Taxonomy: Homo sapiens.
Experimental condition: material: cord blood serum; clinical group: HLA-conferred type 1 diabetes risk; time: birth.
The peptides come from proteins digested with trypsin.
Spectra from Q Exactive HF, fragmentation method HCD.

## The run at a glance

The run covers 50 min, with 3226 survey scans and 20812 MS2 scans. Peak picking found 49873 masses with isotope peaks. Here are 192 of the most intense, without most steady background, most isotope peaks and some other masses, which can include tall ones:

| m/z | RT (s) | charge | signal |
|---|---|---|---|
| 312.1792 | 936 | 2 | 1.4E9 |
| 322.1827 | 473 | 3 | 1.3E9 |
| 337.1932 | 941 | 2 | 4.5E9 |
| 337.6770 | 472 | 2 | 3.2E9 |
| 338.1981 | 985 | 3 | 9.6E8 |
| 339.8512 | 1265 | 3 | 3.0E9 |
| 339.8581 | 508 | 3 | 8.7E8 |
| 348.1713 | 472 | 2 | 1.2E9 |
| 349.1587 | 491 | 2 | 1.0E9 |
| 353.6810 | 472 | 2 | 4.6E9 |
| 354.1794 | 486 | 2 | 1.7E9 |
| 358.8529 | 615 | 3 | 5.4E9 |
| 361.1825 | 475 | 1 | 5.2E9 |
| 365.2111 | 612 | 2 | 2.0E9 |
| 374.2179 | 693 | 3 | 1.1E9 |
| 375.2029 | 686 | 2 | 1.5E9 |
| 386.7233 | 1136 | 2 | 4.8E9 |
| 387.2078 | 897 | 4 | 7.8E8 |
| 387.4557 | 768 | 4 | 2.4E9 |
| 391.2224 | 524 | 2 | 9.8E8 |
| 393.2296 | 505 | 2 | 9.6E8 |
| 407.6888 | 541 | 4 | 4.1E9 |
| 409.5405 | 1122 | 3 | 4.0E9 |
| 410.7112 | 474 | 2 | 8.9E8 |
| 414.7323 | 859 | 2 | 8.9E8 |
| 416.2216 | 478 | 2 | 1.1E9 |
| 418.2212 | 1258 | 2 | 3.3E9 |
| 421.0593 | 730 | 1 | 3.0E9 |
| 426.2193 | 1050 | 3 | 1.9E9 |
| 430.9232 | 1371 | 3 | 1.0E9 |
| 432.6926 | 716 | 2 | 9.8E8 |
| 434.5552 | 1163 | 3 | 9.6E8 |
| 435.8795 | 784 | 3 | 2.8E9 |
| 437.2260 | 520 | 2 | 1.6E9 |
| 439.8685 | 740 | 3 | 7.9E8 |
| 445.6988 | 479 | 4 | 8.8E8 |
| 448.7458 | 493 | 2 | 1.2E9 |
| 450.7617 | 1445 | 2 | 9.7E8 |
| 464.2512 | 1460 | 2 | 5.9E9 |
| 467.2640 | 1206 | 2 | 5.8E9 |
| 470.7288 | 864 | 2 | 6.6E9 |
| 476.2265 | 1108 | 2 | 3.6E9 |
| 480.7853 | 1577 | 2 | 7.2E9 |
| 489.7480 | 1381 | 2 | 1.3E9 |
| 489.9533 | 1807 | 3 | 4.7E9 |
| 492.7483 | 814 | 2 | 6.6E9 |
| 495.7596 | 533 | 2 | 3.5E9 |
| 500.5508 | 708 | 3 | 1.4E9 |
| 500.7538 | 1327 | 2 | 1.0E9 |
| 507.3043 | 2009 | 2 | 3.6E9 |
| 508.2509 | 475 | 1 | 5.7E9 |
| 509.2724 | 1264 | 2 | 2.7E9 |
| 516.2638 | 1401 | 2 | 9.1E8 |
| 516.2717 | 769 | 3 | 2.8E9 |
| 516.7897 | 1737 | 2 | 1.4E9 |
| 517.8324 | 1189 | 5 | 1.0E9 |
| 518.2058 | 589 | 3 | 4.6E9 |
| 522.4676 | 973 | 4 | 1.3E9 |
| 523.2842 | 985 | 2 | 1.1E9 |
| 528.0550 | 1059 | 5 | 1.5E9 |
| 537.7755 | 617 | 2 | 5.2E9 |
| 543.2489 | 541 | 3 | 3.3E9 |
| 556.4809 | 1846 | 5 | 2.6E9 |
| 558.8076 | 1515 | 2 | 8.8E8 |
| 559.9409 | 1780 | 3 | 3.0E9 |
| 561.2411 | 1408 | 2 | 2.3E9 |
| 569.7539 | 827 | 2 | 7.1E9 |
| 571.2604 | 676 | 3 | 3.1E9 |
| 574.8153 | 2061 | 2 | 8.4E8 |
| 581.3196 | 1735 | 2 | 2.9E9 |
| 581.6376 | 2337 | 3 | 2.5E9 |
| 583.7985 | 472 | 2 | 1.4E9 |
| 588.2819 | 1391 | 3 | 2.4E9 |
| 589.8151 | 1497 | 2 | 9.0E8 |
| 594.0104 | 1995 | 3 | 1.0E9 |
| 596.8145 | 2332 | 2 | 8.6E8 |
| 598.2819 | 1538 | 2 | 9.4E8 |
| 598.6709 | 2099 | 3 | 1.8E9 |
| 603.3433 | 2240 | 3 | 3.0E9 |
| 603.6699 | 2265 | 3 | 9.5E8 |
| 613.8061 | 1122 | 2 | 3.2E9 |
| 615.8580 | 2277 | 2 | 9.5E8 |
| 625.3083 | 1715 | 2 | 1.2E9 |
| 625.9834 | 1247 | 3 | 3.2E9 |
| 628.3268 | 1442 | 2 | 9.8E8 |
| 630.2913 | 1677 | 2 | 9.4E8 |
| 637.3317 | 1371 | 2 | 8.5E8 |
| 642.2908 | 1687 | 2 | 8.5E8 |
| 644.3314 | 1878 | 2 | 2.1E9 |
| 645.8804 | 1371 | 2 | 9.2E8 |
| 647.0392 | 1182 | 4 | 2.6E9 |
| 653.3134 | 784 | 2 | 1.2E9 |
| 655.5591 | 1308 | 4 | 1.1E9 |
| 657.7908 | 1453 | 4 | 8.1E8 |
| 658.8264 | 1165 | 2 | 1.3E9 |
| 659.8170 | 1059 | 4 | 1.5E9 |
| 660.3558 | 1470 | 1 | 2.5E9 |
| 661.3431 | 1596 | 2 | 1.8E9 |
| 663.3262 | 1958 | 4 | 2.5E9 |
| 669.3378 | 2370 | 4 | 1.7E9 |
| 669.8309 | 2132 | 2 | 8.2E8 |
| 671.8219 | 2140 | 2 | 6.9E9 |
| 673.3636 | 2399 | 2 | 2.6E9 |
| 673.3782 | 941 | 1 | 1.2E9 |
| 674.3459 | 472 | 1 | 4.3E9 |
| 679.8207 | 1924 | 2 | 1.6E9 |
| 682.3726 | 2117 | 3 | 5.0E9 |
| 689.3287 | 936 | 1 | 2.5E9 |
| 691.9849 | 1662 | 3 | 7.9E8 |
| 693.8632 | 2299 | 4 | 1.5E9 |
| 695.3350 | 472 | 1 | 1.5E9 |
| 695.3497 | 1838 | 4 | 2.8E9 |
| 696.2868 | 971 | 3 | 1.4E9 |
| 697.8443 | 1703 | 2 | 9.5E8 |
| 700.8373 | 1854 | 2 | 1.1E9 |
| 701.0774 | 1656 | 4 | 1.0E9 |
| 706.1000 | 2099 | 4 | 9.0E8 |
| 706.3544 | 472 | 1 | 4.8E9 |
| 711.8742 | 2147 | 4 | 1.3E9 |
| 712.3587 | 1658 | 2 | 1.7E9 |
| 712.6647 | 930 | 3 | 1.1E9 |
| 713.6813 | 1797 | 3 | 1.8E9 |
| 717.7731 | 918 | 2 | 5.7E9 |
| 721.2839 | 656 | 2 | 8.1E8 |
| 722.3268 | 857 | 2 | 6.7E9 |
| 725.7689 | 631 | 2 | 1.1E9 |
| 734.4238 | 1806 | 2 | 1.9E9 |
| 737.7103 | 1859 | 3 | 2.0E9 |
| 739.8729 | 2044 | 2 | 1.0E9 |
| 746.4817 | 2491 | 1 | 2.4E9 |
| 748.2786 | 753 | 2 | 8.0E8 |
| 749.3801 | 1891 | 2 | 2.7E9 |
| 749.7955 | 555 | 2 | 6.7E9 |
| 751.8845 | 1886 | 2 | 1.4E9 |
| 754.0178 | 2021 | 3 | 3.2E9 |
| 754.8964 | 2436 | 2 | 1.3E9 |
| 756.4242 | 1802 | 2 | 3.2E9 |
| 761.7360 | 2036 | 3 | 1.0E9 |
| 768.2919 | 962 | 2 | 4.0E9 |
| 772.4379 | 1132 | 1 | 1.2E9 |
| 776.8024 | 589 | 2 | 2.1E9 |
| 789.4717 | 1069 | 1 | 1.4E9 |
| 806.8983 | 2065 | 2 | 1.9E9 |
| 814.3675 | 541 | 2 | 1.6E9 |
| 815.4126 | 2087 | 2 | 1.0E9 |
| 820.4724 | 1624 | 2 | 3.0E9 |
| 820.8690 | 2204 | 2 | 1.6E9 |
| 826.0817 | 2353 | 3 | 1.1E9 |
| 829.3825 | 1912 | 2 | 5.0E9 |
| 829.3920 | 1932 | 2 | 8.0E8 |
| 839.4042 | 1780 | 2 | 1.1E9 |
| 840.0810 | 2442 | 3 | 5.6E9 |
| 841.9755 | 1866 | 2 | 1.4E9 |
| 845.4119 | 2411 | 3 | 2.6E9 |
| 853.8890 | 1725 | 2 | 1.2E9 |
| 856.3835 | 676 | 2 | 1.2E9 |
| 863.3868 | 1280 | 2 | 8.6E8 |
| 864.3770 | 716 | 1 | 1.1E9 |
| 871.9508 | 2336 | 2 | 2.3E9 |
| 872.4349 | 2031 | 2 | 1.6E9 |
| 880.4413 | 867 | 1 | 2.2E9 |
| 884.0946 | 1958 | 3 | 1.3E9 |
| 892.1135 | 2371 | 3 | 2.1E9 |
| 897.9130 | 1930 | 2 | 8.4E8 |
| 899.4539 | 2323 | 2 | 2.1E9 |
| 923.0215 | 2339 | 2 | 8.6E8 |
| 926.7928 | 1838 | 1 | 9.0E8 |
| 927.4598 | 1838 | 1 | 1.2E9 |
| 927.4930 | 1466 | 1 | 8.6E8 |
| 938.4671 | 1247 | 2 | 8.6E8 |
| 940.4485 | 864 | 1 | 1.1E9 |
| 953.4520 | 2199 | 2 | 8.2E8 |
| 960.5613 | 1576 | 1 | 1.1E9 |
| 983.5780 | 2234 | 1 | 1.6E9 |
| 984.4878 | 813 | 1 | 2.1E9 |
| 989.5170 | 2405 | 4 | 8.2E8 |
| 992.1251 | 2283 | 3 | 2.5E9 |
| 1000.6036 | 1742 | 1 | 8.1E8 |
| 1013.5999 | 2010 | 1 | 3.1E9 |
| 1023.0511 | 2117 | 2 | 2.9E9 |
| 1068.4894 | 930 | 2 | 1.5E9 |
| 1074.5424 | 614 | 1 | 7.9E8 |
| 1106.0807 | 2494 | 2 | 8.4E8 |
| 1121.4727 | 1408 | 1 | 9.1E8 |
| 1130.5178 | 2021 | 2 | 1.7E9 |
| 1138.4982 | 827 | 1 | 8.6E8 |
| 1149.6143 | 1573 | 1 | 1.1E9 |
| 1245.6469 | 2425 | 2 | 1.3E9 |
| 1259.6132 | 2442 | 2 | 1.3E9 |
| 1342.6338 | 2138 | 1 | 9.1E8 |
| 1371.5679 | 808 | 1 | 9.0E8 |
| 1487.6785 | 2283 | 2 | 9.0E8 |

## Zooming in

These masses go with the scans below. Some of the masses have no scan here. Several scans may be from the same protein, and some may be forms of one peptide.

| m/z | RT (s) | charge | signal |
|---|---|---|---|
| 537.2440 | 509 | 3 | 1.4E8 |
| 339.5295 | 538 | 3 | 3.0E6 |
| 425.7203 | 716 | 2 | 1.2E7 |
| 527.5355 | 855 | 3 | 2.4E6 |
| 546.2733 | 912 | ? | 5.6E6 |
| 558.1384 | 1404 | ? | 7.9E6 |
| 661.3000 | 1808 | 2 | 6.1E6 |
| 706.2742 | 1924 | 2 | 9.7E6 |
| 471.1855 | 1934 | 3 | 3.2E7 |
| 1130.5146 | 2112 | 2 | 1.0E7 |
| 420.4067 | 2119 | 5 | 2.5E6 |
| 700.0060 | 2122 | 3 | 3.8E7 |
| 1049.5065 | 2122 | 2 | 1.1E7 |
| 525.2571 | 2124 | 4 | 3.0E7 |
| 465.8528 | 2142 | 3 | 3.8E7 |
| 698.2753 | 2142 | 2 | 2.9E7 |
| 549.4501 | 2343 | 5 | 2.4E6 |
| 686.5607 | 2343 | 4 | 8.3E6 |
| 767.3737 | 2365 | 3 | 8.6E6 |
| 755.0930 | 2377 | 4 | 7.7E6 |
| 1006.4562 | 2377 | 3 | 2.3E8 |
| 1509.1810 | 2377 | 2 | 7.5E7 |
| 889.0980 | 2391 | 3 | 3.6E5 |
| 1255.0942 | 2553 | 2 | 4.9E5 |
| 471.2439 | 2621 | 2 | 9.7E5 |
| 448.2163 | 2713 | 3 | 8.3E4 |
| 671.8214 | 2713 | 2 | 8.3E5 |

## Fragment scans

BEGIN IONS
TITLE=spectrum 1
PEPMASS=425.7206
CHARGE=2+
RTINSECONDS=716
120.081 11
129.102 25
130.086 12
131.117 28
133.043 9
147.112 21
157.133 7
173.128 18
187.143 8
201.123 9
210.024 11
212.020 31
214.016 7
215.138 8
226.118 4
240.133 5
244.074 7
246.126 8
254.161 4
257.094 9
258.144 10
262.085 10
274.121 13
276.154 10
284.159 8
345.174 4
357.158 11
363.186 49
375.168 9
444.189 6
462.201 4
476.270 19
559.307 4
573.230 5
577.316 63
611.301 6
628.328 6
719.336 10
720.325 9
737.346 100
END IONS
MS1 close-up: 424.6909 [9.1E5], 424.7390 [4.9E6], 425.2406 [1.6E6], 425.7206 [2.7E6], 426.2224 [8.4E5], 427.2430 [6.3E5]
Assignments: 129.102 [y_1-H2O], 130.086 [y_1-NH3], 133.043 [immonium C(cam)], 147.112 [y_1], 173.128 [int LS-CO], 187.143 [int TL-CO], 201.123 [int LS], 215.138 [int TL], 244.074 [int C(cam)T-H2O], 246.126 [a_2], 258.144 [y_2-H2O], 262.085 [int C(cam)T], 274.121 [b_2], 276.154 [y_2], 345.174 [y_3-H2O], 357.158 [b_3-H2O], 363.186 [y_3], 375.168 [b_3], 462.201 [int C(cam)TLS], 476.270 [y_4], 559.307 [y_5-H2O], 577.316 [y_5], 719.336 [y_6-H2O], 720.325 [y_6-NH3], 737.346 [y_6]
Ranking:
- IC(cam)TLSEK (confident)

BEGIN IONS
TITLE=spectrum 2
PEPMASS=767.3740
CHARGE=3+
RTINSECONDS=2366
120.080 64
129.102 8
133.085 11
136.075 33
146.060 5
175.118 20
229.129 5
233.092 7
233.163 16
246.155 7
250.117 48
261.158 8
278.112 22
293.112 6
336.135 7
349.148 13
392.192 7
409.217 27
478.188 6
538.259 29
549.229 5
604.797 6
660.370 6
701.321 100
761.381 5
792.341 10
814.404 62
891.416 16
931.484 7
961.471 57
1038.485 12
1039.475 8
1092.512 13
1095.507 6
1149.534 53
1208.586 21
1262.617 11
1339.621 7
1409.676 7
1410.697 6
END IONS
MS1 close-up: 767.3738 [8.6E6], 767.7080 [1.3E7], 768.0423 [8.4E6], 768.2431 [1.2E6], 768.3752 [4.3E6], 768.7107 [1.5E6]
Assignments: 120.080 [immonium F], 136.075 [immonium Y], 175.118 [y_1], 229.129 [y_2-NH3], 233.163 [int FL-CO], 246.155 [y_2], 250.117 [a_2], 261.158 [int FL], 278.112 [b_2], 293.112 [int YE], 336.135 [int GMF], 349.148 [b_3], 392.192 [y_3-NH3], 409.217 [y_3], 478.188 [b_4], 538.259 [y_4], 549.229 [b_5], 604.797 [b_11++], 701.321 [y_5], 792.341 [b_7], 814.404 [y_6], 891.416 [b_8], 961.471 [y_7], 1038.485 [b_9], 1092.512 [y_8], 1149.534 [y_9], 1208.586 [b_11], 1262.617 [y_10], 1339.621 [b_12], 1409.676 [y_11]
Ranking:
- NYAEAKDVFLGMFLYEYAR (confident)

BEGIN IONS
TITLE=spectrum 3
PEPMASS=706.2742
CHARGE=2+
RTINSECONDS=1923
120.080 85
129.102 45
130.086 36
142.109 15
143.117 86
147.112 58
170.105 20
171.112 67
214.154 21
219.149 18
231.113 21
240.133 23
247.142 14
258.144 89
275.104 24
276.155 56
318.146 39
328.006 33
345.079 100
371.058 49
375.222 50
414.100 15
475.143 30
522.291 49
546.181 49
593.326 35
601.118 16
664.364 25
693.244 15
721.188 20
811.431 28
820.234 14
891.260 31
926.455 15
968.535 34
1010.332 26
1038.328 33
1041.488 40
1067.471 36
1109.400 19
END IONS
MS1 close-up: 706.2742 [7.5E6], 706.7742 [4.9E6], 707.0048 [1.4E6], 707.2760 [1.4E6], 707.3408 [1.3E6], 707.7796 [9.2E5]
Assignments: 120.080 [immonium F], 129.102 [y_1-H2O], 130.086 [y_1-NH3], 143.117 [a_2], 147.112 [y_1], 171.112 [b_2], 219.149 [int FV-CO], 247.142 [int FV], 258.144 [y_2-H2O], 276.155 [y_2], 318.146 [b_3], 375.222 [y_3], 522.291 [y_4], 593.326 [y_5], 664.364 [y_6], 811.431 [y_7], 926.455 [y_8]
Ranking:
- AVM(ox)DDFAAFVEK, carrying an iron(III) ion in place of three protons (+52.911 Da) at an undetermined site (fairly confident)

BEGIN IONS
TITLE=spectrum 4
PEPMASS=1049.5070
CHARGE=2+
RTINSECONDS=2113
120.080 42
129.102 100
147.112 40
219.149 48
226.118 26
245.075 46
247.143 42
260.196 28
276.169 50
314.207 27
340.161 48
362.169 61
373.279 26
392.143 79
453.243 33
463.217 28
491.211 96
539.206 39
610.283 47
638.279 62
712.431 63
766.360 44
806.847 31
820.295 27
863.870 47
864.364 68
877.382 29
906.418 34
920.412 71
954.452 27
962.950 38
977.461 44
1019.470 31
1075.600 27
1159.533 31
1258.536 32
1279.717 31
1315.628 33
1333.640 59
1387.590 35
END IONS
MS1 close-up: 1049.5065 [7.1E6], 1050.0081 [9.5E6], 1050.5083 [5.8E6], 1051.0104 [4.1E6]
Assignments: 120.080 [immonium F], 129.102 [y_1-H2O], 147.112 [y_1], 219.149 [a_2], 247.143 [b_2], 260.196 [y_2], 340.161 [int PQN], 362.169 [b_3], 373.279 [y_3], 392.143 [int FDE], 453.243 [int PQNL], 463.217 [a_4], 491.211 [b_4], 610.283 [a_5], 638.279 [b_5], 712.431 [y_6]
Ranking:
- VFDEFKPLVEEPQNLIK plus an iron(III) ion in place of three protons (+52.911 Da), site not determined (fairly confident)

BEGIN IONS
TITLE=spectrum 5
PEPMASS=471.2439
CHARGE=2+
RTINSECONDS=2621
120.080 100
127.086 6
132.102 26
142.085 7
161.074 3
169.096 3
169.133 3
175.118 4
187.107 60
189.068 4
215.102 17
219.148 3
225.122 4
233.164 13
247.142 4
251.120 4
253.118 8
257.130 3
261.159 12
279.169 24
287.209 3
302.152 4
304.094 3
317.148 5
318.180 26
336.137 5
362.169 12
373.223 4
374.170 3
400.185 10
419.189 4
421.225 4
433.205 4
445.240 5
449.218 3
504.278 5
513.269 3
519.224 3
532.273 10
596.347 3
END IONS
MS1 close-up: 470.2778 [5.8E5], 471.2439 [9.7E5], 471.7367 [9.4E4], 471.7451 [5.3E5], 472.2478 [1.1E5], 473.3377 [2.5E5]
Assignments: 120.080 [immonium F], 132.102 [y_1], 161.074 [int GM-CO], 187.107 [a_2], 189.068 [int GM], 215.102 [b_2], 219.148 [int VF-CO], 247.142 [int VF], 261.159 [y_2-H2O], 279.169 [y_2], 302.152 [int LGM], 318.180 [int FLG], 336.137 [int GMF], 362.169 [b_3], 449.218 [y_4-H2O], 504.278 [a_5], 532.273 [b_5]
Ranking:
- DVFLGMFL (confident)

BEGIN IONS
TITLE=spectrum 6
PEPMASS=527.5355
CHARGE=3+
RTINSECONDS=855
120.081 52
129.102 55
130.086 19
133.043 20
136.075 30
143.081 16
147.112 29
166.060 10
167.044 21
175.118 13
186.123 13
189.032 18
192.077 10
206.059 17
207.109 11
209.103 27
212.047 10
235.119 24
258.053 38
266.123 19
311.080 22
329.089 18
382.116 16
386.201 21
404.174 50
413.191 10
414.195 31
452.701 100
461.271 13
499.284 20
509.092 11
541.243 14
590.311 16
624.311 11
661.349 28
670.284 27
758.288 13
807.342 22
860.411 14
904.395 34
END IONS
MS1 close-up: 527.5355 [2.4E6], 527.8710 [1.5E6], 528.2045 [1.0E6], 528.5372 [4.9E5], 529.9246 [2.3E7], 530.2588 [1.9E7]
Assignments: 129.102 [y_1-H2O], 130.086 [y_1-NH3], 133.043 [immonium C(cam)], 136.075 [immonium Y], 147.112 [y_1], 189.032 [b_1], 404.174 [y_6++], 452.701 [y_7++], 541.243 [y_4], 670.284 [y_5], 758.288 [int PHEC(cam)YA], 807.342 [y_6], 904.395 [y_7]
Ranking:
- (fo)-C(cam)C(cam)AAADPHEC(cam)YAK (fairly confident)

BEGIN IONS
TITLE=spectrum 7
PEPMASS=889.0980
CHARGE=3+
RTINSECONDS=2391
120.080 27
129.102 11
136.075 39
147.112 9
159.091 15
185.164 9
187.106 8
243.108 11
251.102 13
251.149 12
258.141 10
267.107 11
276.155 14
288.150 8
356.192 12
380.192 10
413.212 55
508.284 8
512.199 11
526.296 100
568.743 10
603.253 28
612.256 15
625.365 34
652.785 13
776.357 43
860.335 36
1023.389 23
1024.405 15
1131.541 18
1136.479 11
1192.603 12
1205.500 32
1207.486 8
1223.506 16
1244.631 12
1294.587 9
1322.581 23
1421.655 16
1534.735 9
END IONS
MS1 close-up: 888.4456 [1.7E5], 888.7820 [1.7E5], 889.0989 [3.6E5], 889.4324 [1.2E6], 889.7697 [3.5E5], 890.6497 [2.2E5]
Assignments: 129.102 [y_1-H2O], 136.075 [immonium Y], 147.112 [y_1], 187.106 [int SV], 243.108 [int NQ], 251.149 [int LH], 258.141 [y_2-H2O], 267.107 [int HE], 276.155 [y_2], 288.150 [b_2], 356.192 [int LNQ], 380.192 [int LHE], 413.212 [y_3], 508.284 [y_4-H2O], 512.199 [b_8++], 526.296 [y_4], 568.743 [b_9++], 603.253 [b_10-H2O++], 612.256 [b_10++], 625.365 [y_5], 652.785 [b_11-H2O++], 776.357 [y_6], 860.335 [b_7], 1023.389 [b_8], 1131.541 [y_9], 1136.479 [b_9], 1205.500 [b_10-H2O], 1223.506 [b_10], 1244.631 [y_10], 1294.587 [a_11], 1322.581 [b_11], 1421.655 [b_12], 1534.735 [b_13]
Ranking:
- RMPC(cam)AEDYLSVVLNQLC(triox)VLHEK (fairly confident)

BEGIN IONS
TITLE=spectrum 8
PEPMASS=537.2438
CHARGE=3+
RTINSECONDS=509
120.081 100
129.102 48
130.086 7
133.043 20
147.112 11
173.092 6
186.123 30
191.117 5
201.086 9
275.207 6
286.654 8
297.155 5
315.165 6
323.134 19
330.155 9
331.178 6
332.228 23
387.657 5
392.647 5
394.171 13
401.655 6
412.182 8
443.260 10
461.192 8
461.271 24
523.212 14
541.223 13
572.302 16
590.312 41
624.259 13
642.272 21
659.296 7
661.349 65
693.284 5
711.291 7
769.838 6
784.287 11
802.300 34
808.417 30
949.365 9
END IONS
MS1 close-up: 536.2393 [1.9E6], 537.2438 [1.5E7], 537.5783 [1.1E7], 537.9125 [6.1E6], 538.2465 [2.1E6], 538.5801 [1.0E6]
Assignments: 120.081 [immonium F], 129.102 [y_1-H2O], 130.086 [y_1-NH3], 133.043 [immonium C(cam)], 147.112 [y_1], 173.092 [int AE-CO], 186.123 [int GK], 201.086 [int AE], 275.207 [y_2], 286.654 [y_5-H2O++], 297.155 [int EGK-H2O], 315.165 [int EGK], 331.178 [y_6++], 332.228 [y_3], 392.647 [b_7-H2O++], 394.171 [b_4-H2O], 401.655 [b_7++], 412.182 [b_4], 443.260 [y_4-H2O], 461.271 [y_4], 523.212 [b_5-H2O], 541.223 [b_5], 572.302 [y_5-H2O], 590.312 [y_5], 624.259 [b_6-H2O], 642.272 [b_6], 661.349 [y_6], 769.838 [y_13++], 784.287 [b_7-H2O], 802.300 [b_7], 808.417 [y_7], 949.365 [b_8]
Ranking:
- AD(-h2o)DKETC(cam)FAEEGKK (tentative)
- ADD(-h2o)KETC(cam)FAEEGKK (tentative)

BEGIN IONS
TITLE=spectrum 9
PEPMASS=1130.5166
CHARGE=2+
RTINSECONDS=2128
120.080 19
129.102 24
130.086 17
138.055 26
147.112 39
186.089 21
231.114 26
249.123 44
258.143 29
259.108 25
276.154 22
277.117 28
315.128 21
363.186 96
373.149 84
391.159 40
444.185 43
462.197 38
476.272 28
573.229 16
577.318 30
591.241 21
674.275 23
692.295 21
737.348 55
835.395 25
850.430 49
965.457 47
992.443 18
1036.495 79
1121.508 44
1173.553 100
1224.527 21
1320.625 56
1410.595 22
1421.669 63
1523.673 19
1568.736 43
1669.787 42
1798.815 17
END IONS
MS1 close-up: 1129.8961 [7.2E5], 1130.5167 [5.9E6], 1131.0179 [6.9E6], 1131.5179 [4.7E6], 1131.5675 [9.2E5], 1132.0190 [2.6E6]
Against scan 1, the neutral mass is about 1409.59 Da heavier. Shared peaks include scan 1's y_1, y_2, y_3, y_4, y_5 and y_6.
Assignments: 120.080 [immonium F], 129.102 [y_1-H2O], 130.086 [y_1-NH3], 147.112 [y_1], 186.089 [int NA], 249.123 [a_2], 258.143 [y_2-H2O], 259.108 [b_2-H2O], 276.154 [y_2], 277.117 [b_2], 315.128 [int NAE], 363.186 [y_3], 373.149 [b_3-H2O], 391.159 [b_3], 444.185 [b_4-H2O], 462.197 [b_4], 476.272 [y_4], 573.229 [b_5-H2O], 577.318 [y_5], 591.241 [b_5], 674.275 [b_6-H2O], 737.348 [y_6], 835.395 [y_14++], 850.430 [y_7], 965.457 [y_8], 1036.495 [y_9], 1121.508 [p-H2O++], 1173.553 [y_10], 1224.527 [b_10], 1320.625 [y_11], 1410.595 [b_12], 1421.669 [y_12], 1523.673 [b_13], 1568.736 [y_13], 1669.787 [y_14], 1798.815 [y_15]
Ranking:
- EFNAETFTFHADIC(cam)TLSEK (confident)

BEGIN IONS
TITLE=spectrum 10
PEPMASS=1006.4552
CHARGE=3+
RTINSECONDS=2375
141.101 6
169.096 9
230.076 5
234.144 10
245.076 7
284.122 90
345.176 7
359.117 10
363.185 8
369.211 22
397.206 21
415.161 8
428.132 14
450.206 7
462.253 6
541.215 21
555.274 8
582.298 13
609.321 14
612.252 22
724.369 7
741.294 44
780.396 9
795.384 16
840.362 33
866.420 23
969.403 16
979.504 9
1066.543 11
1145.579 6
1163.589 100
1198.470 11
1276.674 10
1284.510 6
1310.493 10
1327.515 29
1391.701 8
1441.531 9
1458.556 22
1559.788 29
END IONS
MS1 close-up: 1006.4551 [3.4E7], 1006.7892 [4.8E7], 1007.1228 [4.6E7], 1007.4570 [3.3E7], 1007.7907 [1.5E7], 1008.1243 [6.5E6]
Assignments: 141.101 [int PA-CO], 169.096 [int PA], 230.076 [int ND], 234.144 [y_2], 245.076 [int DE], 284.122 [int PAD], 345.176 [y_3-H2O], 359.117 [int END], 363.185 [y_3], 369.211 [int PSLA], 397.206 [int PADL], 415.161 [int MPAD], 428.132 [b_3], 462.253 [y_4], 541.215 [b_4], 555.274 [int PSLAAD], 582.298 [y_11++], 609.321 [y_5], 612.252 [b_5], 741.294 [b_6], 780.396 [y_15++], 795.384 [y_7], 840.362 [b_7], 866.420 [y_8], 969.403 [b_8], 979.504 [y_9], 1066.543 [y_10], 1145.579 [y_11-H2O], 1163.589 [y_11], 1198.470 [b_10], 1276.674 [y_12], 1310.493 [b_11-NH3], 1327.515 [b_11], 1391.701 [y_13], 1441.531 [b_12-NH3], 1458.556 [b_12], 1559.788 [y_15]
Ranking:
- (carb)-SHC(cam)IAEVENDEMPADLPSLAADFVESK (fairly confident)

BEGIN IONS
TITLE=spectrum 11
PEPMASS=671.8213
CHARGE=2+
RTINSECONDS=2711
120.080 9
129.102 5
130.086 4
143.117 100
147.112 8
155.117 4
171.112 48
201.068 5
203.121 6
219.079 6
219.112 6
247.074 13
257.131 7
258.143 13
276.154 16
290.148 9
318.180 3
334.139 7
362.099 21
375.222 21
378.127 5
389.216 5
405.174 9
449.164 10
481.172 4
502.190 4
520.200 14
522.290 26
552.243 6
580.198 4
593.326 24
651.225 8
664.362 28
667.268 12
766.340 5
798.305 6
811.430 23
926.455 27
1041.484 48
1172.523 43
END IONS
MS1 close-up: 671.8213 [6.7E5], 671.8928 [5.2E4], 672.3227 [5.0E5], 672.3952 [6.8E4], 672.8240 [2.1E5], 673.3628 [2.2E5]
Against scan 3, the neutral mass is about 68.91 Da lighter. Recurring here: that scan's y_1, y_2, y_3, y_4, y_5, y_6, y_7 and y_8.
Assignments: 120.080 [immonium F], 129.102 [y_1-H2O], 130.086 [y_1-NH3], 143.117 [a_2], 147.112 [y_1], 171.112 [b_2], 219.079 [int MD-CO], 219.112 [int FA], 247.074 [int MD], 258.143 [y_2-H2O], 276.154 [y_2], 290.148 [int FAA], 318.180 [int AFV], 334.139 [int DFA], 362.099 [int MDD], 375.222 [y_3], 378.127 [int DDF], 389.216 [int AAFV], 405.174 [int DFAA], 449.164 [int DDFA], 522.290 [y_4], 593.326 [y_5], 664.362 [y_6], 811.430 [y_7], 926.455 [y_8], 1041.484 [y_9], 1172.523 [y_10]
Ranking:
- AVMDDFAAFVEK (confident)

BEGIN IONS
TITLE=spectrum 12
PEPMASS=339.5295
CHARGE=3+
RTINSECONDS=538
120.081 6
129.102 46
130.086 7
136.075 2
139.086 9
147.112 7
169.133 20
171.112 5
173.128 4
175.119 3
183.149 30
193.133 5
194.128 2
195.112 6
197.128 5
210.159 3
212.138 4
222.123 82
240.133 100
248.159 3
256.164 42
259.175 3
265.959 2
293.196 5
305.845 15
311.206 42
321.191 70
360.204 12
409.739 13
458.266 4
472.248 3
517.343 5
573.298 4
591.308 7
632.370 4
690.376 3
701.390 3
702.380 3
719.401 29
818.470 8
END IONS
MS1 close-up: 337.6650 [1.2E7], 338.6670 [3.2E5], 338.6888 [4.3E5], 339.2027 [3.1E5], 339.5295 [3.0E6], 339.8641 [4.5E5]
Assignments: 129.102 [y_1-H2O], 130.086 [y_1-NH3], 147.112 [y_1], 171.112 [a_2], 248.159 [y_2], 259.175 [y_4++], 305.845 [y_8+++], 360.204 [y_6++], 409.739 [y_7++], 458.266 [y_8++], 517.343 [y_4], 632.370 [y_5], 701.390 [y_6-H2O], 702.380 [y_6-NH3], 719.401 [y_6], 818.470 [y_7]
Ranking:
- TPVSDR(me)VTK (fairly confident)

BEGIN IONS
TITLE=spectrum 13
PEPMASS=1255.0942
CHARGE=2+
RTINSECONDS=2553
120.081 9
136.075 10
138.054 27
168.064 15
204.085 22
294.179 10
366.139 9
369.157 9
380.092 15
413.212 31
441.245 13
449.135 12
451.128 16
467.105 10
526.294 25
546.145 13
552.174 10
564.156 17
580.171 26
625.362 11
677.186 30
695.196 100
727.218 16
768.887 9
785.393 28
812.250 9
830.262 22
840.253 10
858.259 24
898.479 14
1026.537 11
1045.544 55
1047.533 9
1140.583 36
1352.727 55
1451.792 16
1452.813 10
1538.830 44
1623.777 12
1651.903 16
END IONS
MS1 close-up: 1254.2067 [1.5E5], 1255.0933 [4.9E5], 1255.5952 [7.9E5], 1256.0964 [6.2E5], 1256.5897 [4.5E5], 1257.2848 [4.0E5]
Compared with scan 7, the neutral mass is about 156.10 Da lighter. The peaks in common include scan 7's y_3, y_4 and y_5.
Assignments: 136.075 [immonium Y], 380.092 [b_3], 413.212 [y_3], 451.128 [b_4], 467.105 [int C(triox)AED], 526.294 [y_4], 552.174 [a_5], 564.156 [int PC(triox)AED], 580.171 [b_5], 625.362 [y_5], 677.186 [b_6-H2O], 695.196 [b_6], 727.218 [int PC(triox)AEDY], 785.393 [y_6], 830.262 [a_7], 840.253 [b_7-H2O], 858.259 [b_7], 898.479 [y_7], 1026.537 [y_8], 1140.583 [y_9], 1352.727 [y_11], 1451.792 [y_12], 1538.830 [y_13], 1651.903 [y_14]
Ranking:
- MPC(triox)AEDYLSVVLNQLC(cam)VLHEK (leaning)

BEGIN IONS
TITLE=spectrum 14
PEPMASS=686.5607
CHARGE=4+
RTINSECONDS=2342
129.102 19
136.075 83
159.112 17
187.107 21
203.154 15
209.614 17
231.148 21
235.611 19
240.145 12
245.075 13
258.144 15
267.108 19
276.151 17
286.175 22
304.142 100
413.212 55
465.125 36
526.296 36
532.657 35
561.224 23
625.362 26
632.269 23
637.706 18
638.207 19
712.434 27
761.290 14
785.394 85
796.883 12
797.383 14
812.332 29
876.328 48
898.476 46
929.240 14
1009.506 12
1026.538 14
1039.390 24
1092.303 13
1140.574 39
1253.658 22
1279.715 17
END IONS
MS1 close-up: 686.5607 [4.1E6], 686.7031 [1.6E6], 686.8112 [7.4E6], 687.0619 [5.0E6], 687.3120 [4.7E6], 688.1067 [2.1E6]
Against scan 7, this peptide measures about 77.94 Da heavier. Recurring here: scan 7's y_2, y_3, y_4 and y_5.
Assignments: 129.102 [y_1-H2O], 136.075 [immonium Y], 159.112 [int SV-CO], 187.107 [int SV], 240.145 [b_2-CH4SO], 258.144 [y_2-H2O], 267.108 [int HE], 276.151 [y_2], 286.175 [int SVV], 304.142 [b_2], 413.212 [y_3], 465.125 [b_7++], 526.296 [y_4], 561.224 [b_4], 625.362 [y_5], 637.706 [b_10-H2O++], 638.207 [b_10-H2O++ iso1], 785.394 [y_6], 898.476 [y_7], 929.240 [b_7], 1009.506 [y_8-NH3], 1026.538 [y_8], 1092.303 [b_8], 1140.574 [y_9], 1253.658 [y_10]
Ranking:
- RM(ox)PC(cam)AEDYLSVVLNQLC(cam)VLHEK plus an iron(III) ion in place of three protons (+52.911 Da), site not determined (fairly confident)

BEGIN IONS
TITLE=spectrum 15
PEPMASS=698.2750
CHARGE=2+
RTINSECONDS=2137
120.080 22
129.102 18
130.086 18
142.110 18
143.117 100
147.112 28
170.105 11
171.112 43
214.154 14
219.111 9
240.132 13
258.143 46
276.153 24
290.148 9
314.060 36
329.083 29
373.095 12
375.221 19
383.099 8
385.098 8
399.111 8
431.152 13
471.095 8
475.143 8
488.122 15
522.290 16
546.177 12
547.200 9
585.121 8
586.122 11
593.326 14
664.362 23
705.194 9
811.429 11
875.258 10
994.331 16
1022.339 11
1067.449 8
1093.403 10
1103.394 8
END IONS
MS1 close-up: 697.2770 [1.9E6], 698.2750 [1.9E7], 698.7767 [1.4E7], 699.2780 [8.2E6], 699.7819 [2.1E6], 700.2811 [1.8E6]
Against scan 3, this peptide measures about 16.00 Da lighter. Recurring here: scan 3's b_2, y_1, y_2, y_3, y_4, y_5, y_6 and y_7.
Assignments: 120.080 [immonium F], 129.102 [y_1-H2O], 130.086 [y_1-NH3], 143.117 [a_2], 147.112 [y_1], 171.112 [b_2], 219.111 [int FA], 258.143 [y_2-H2O], 276.153 [y_2], 290.148 [int FAA], 375.221 [y_3], 522.290 [y_4], 585.121 [b_5], 593.326 [y_5], 664.362 [y_6], 811.429 [y_7]
Ranking:
- AVMDDFAAFVEK plus an iron(III) ion in place of three protons (+52.911 Da), site not determined (fairly confident)

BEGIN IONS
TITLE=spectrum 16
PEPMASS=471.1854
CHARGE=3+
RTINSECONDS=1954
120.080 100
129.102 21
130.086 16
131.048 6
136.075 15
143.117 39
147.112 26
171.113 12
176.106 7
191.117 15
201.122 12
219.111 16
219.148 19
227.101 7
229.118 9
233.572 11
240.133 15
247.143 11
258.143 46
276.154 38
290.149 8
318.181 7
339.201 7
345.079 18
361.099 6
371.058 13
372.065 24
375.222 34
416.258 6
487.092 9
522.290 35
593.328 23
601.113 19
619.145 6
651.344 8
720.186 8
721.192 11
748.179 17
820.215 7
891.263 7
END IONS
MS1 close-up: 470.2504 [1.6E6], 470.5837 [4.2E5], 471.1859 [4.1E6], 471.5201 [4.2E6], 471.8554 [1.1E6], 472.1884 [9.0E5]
Same neutral mass as scan 3, in a different charge state. Recurring here: that scan's b_2, y_1, y_2, y_3, y_4 and y_5.
Assignments: 120.080 [immonium F], 129.102 [y_1-H2O], 130.086 [y_1-NH3], 143.117 [a_2], 147.112 [y_1], 171.113 [b_2], 191.117 [int FA-CO], 201.122 [int VE-CO], 219.111 [int FA], 219.148 [int FV-CO], 229.118 [int VE], 247.143 [int FV], 258.143 [y_2-H2O], 276.154 [y_2], 290.149 [a_3], 318.181 [int AFV], 375.222 [y_3], 522.290 [y_4], 593.328 [y_5], 601.113 [b_5], 720.186 [a_6], 748.179 [b_6]
Ranking:
- AVM(ox)DDFAAFVEK with an iron(III) ion in place of three protons (+52.911 Da); the site is not settled (fairly confident)

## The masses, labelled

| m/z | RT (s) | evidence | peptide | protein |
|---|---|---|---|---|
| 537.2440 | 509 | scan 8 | AD(-h2o)DKETC(cam)FAEEGKK (site uncertain) | ALB |
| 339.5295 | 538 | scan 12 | TPVSDR(me)VTK | ALB |
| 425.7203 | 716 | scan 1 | IC(cam)TLSEK | ALB |
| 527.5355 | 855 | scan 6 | (fo)-C(cam)C(cam)AAADPHEC(cam)YAK | ALB |
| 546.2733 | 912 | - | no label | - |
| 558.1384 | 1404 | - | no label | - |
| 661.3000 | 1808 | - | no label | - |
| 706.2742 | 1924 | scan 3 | AVM(ox)DDFAAFVEK + an iron(III) ion in place of three protons (+52.911 Da) (site open) | ALB |
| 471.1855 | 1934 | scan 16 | AVM(ox)DDFAAFVEK plus an iron(III) ion in place of three protons (+52.911 Da), site not determined | ALB |
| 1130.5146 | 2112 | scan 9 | EFNAETFTFHADIC(cam)TLSEK | ALB |
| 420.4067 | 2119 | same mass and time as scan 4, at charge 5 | VFDEFKPLVEEPQNLIK plus an iron(III) ion in place of three protons (+52.911 Da), site not determined | ALB |
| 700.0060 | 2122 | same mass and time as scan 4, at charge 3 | VFDEFKPLVEEPQNLIK, carrying an iron(III) ion in place of three protons (+52.911 Da) at an undetermined site | ALB |
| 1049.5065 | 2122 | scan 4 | VFDEFKPLVEEPQNLIK with an iron(III) ion in place of three protons (+52.911 Da) (unlocalised) | ALB |
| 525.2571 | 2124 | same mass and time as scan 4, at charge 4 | VFDEFKPLVEEPQNLIK plus an iron(III) ion in place of three protons (+52.911 Da), site not determined | ALB |
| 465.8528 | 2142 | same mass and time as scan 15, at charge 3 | AVMDDFAAFVEK plus an iron(III) ion in place of three protons (+52.911 Da), site not determined | ALB |
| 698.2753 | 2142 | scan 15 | AVMDDFAAFVEK with an iron(III) ion in place of three protons (+52.911 Da); the site is not settled | ALB |
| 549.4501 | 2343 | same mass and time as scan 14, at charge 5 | RM(ox)PC(cam)AEDYLSVVLNQLC(cam)VLHEK, carrying an iron(III) ion in place of three protons (+52.911 Da) at an undetermined site | ALB |
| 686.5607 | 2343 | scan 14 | RM(ox)PC(cam)AEDYLSVVLNQLC(cam)VLHEK with an iron(III) ion in place of three protons (+52.911 Da) (unlocalised) | ALB |
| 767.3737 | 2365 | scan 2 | NYAEAKDVFLGMFLYEYAR | ALB |
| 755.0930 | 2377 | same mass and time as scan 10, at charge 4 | (carb)-SHC(cam)IAEVENDEMPADLPSLAADFVESK | ALB |
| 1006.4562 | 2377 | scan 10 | (carb)-SHC(cam)IAEVENDEMPADLPSLAADFVESK | ALB |
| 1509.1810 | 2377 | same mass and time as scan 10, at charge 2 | (carb)-SHC(cam)IAEVENDEMPADLPSLAADFVESK | ALB |
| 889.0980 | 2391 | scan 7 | RMPC(cam)AEDYLSVVLNQLC(triox)VLHEK | ALB |
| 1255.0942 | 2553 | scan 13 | MPC(triox)AEDYLSVVLNQLC(cam)VLHEK (uncertain) | ALB, if the peptide is right |
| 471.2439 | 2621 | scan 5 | DVFLGMFL | ALB |
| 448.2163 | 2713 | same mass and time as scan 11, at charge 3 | AVMDDFAAFVEK | ALB |
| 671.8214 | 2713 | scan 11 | AVMDDFAAFVEK | ALB |

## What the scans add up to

- Scans 1, 2, 3, 4, 5, 6, 7, 8, 9, 10, 11, 12, 14, 15 and 16: 11 peptides of Albumin (ALB, P02768). These scans cover residues 311-337, 342-360, 384-413, 469-499, 525-543, 570-581 and 585-598 of its 609 residues. Scan 13 may belong here too.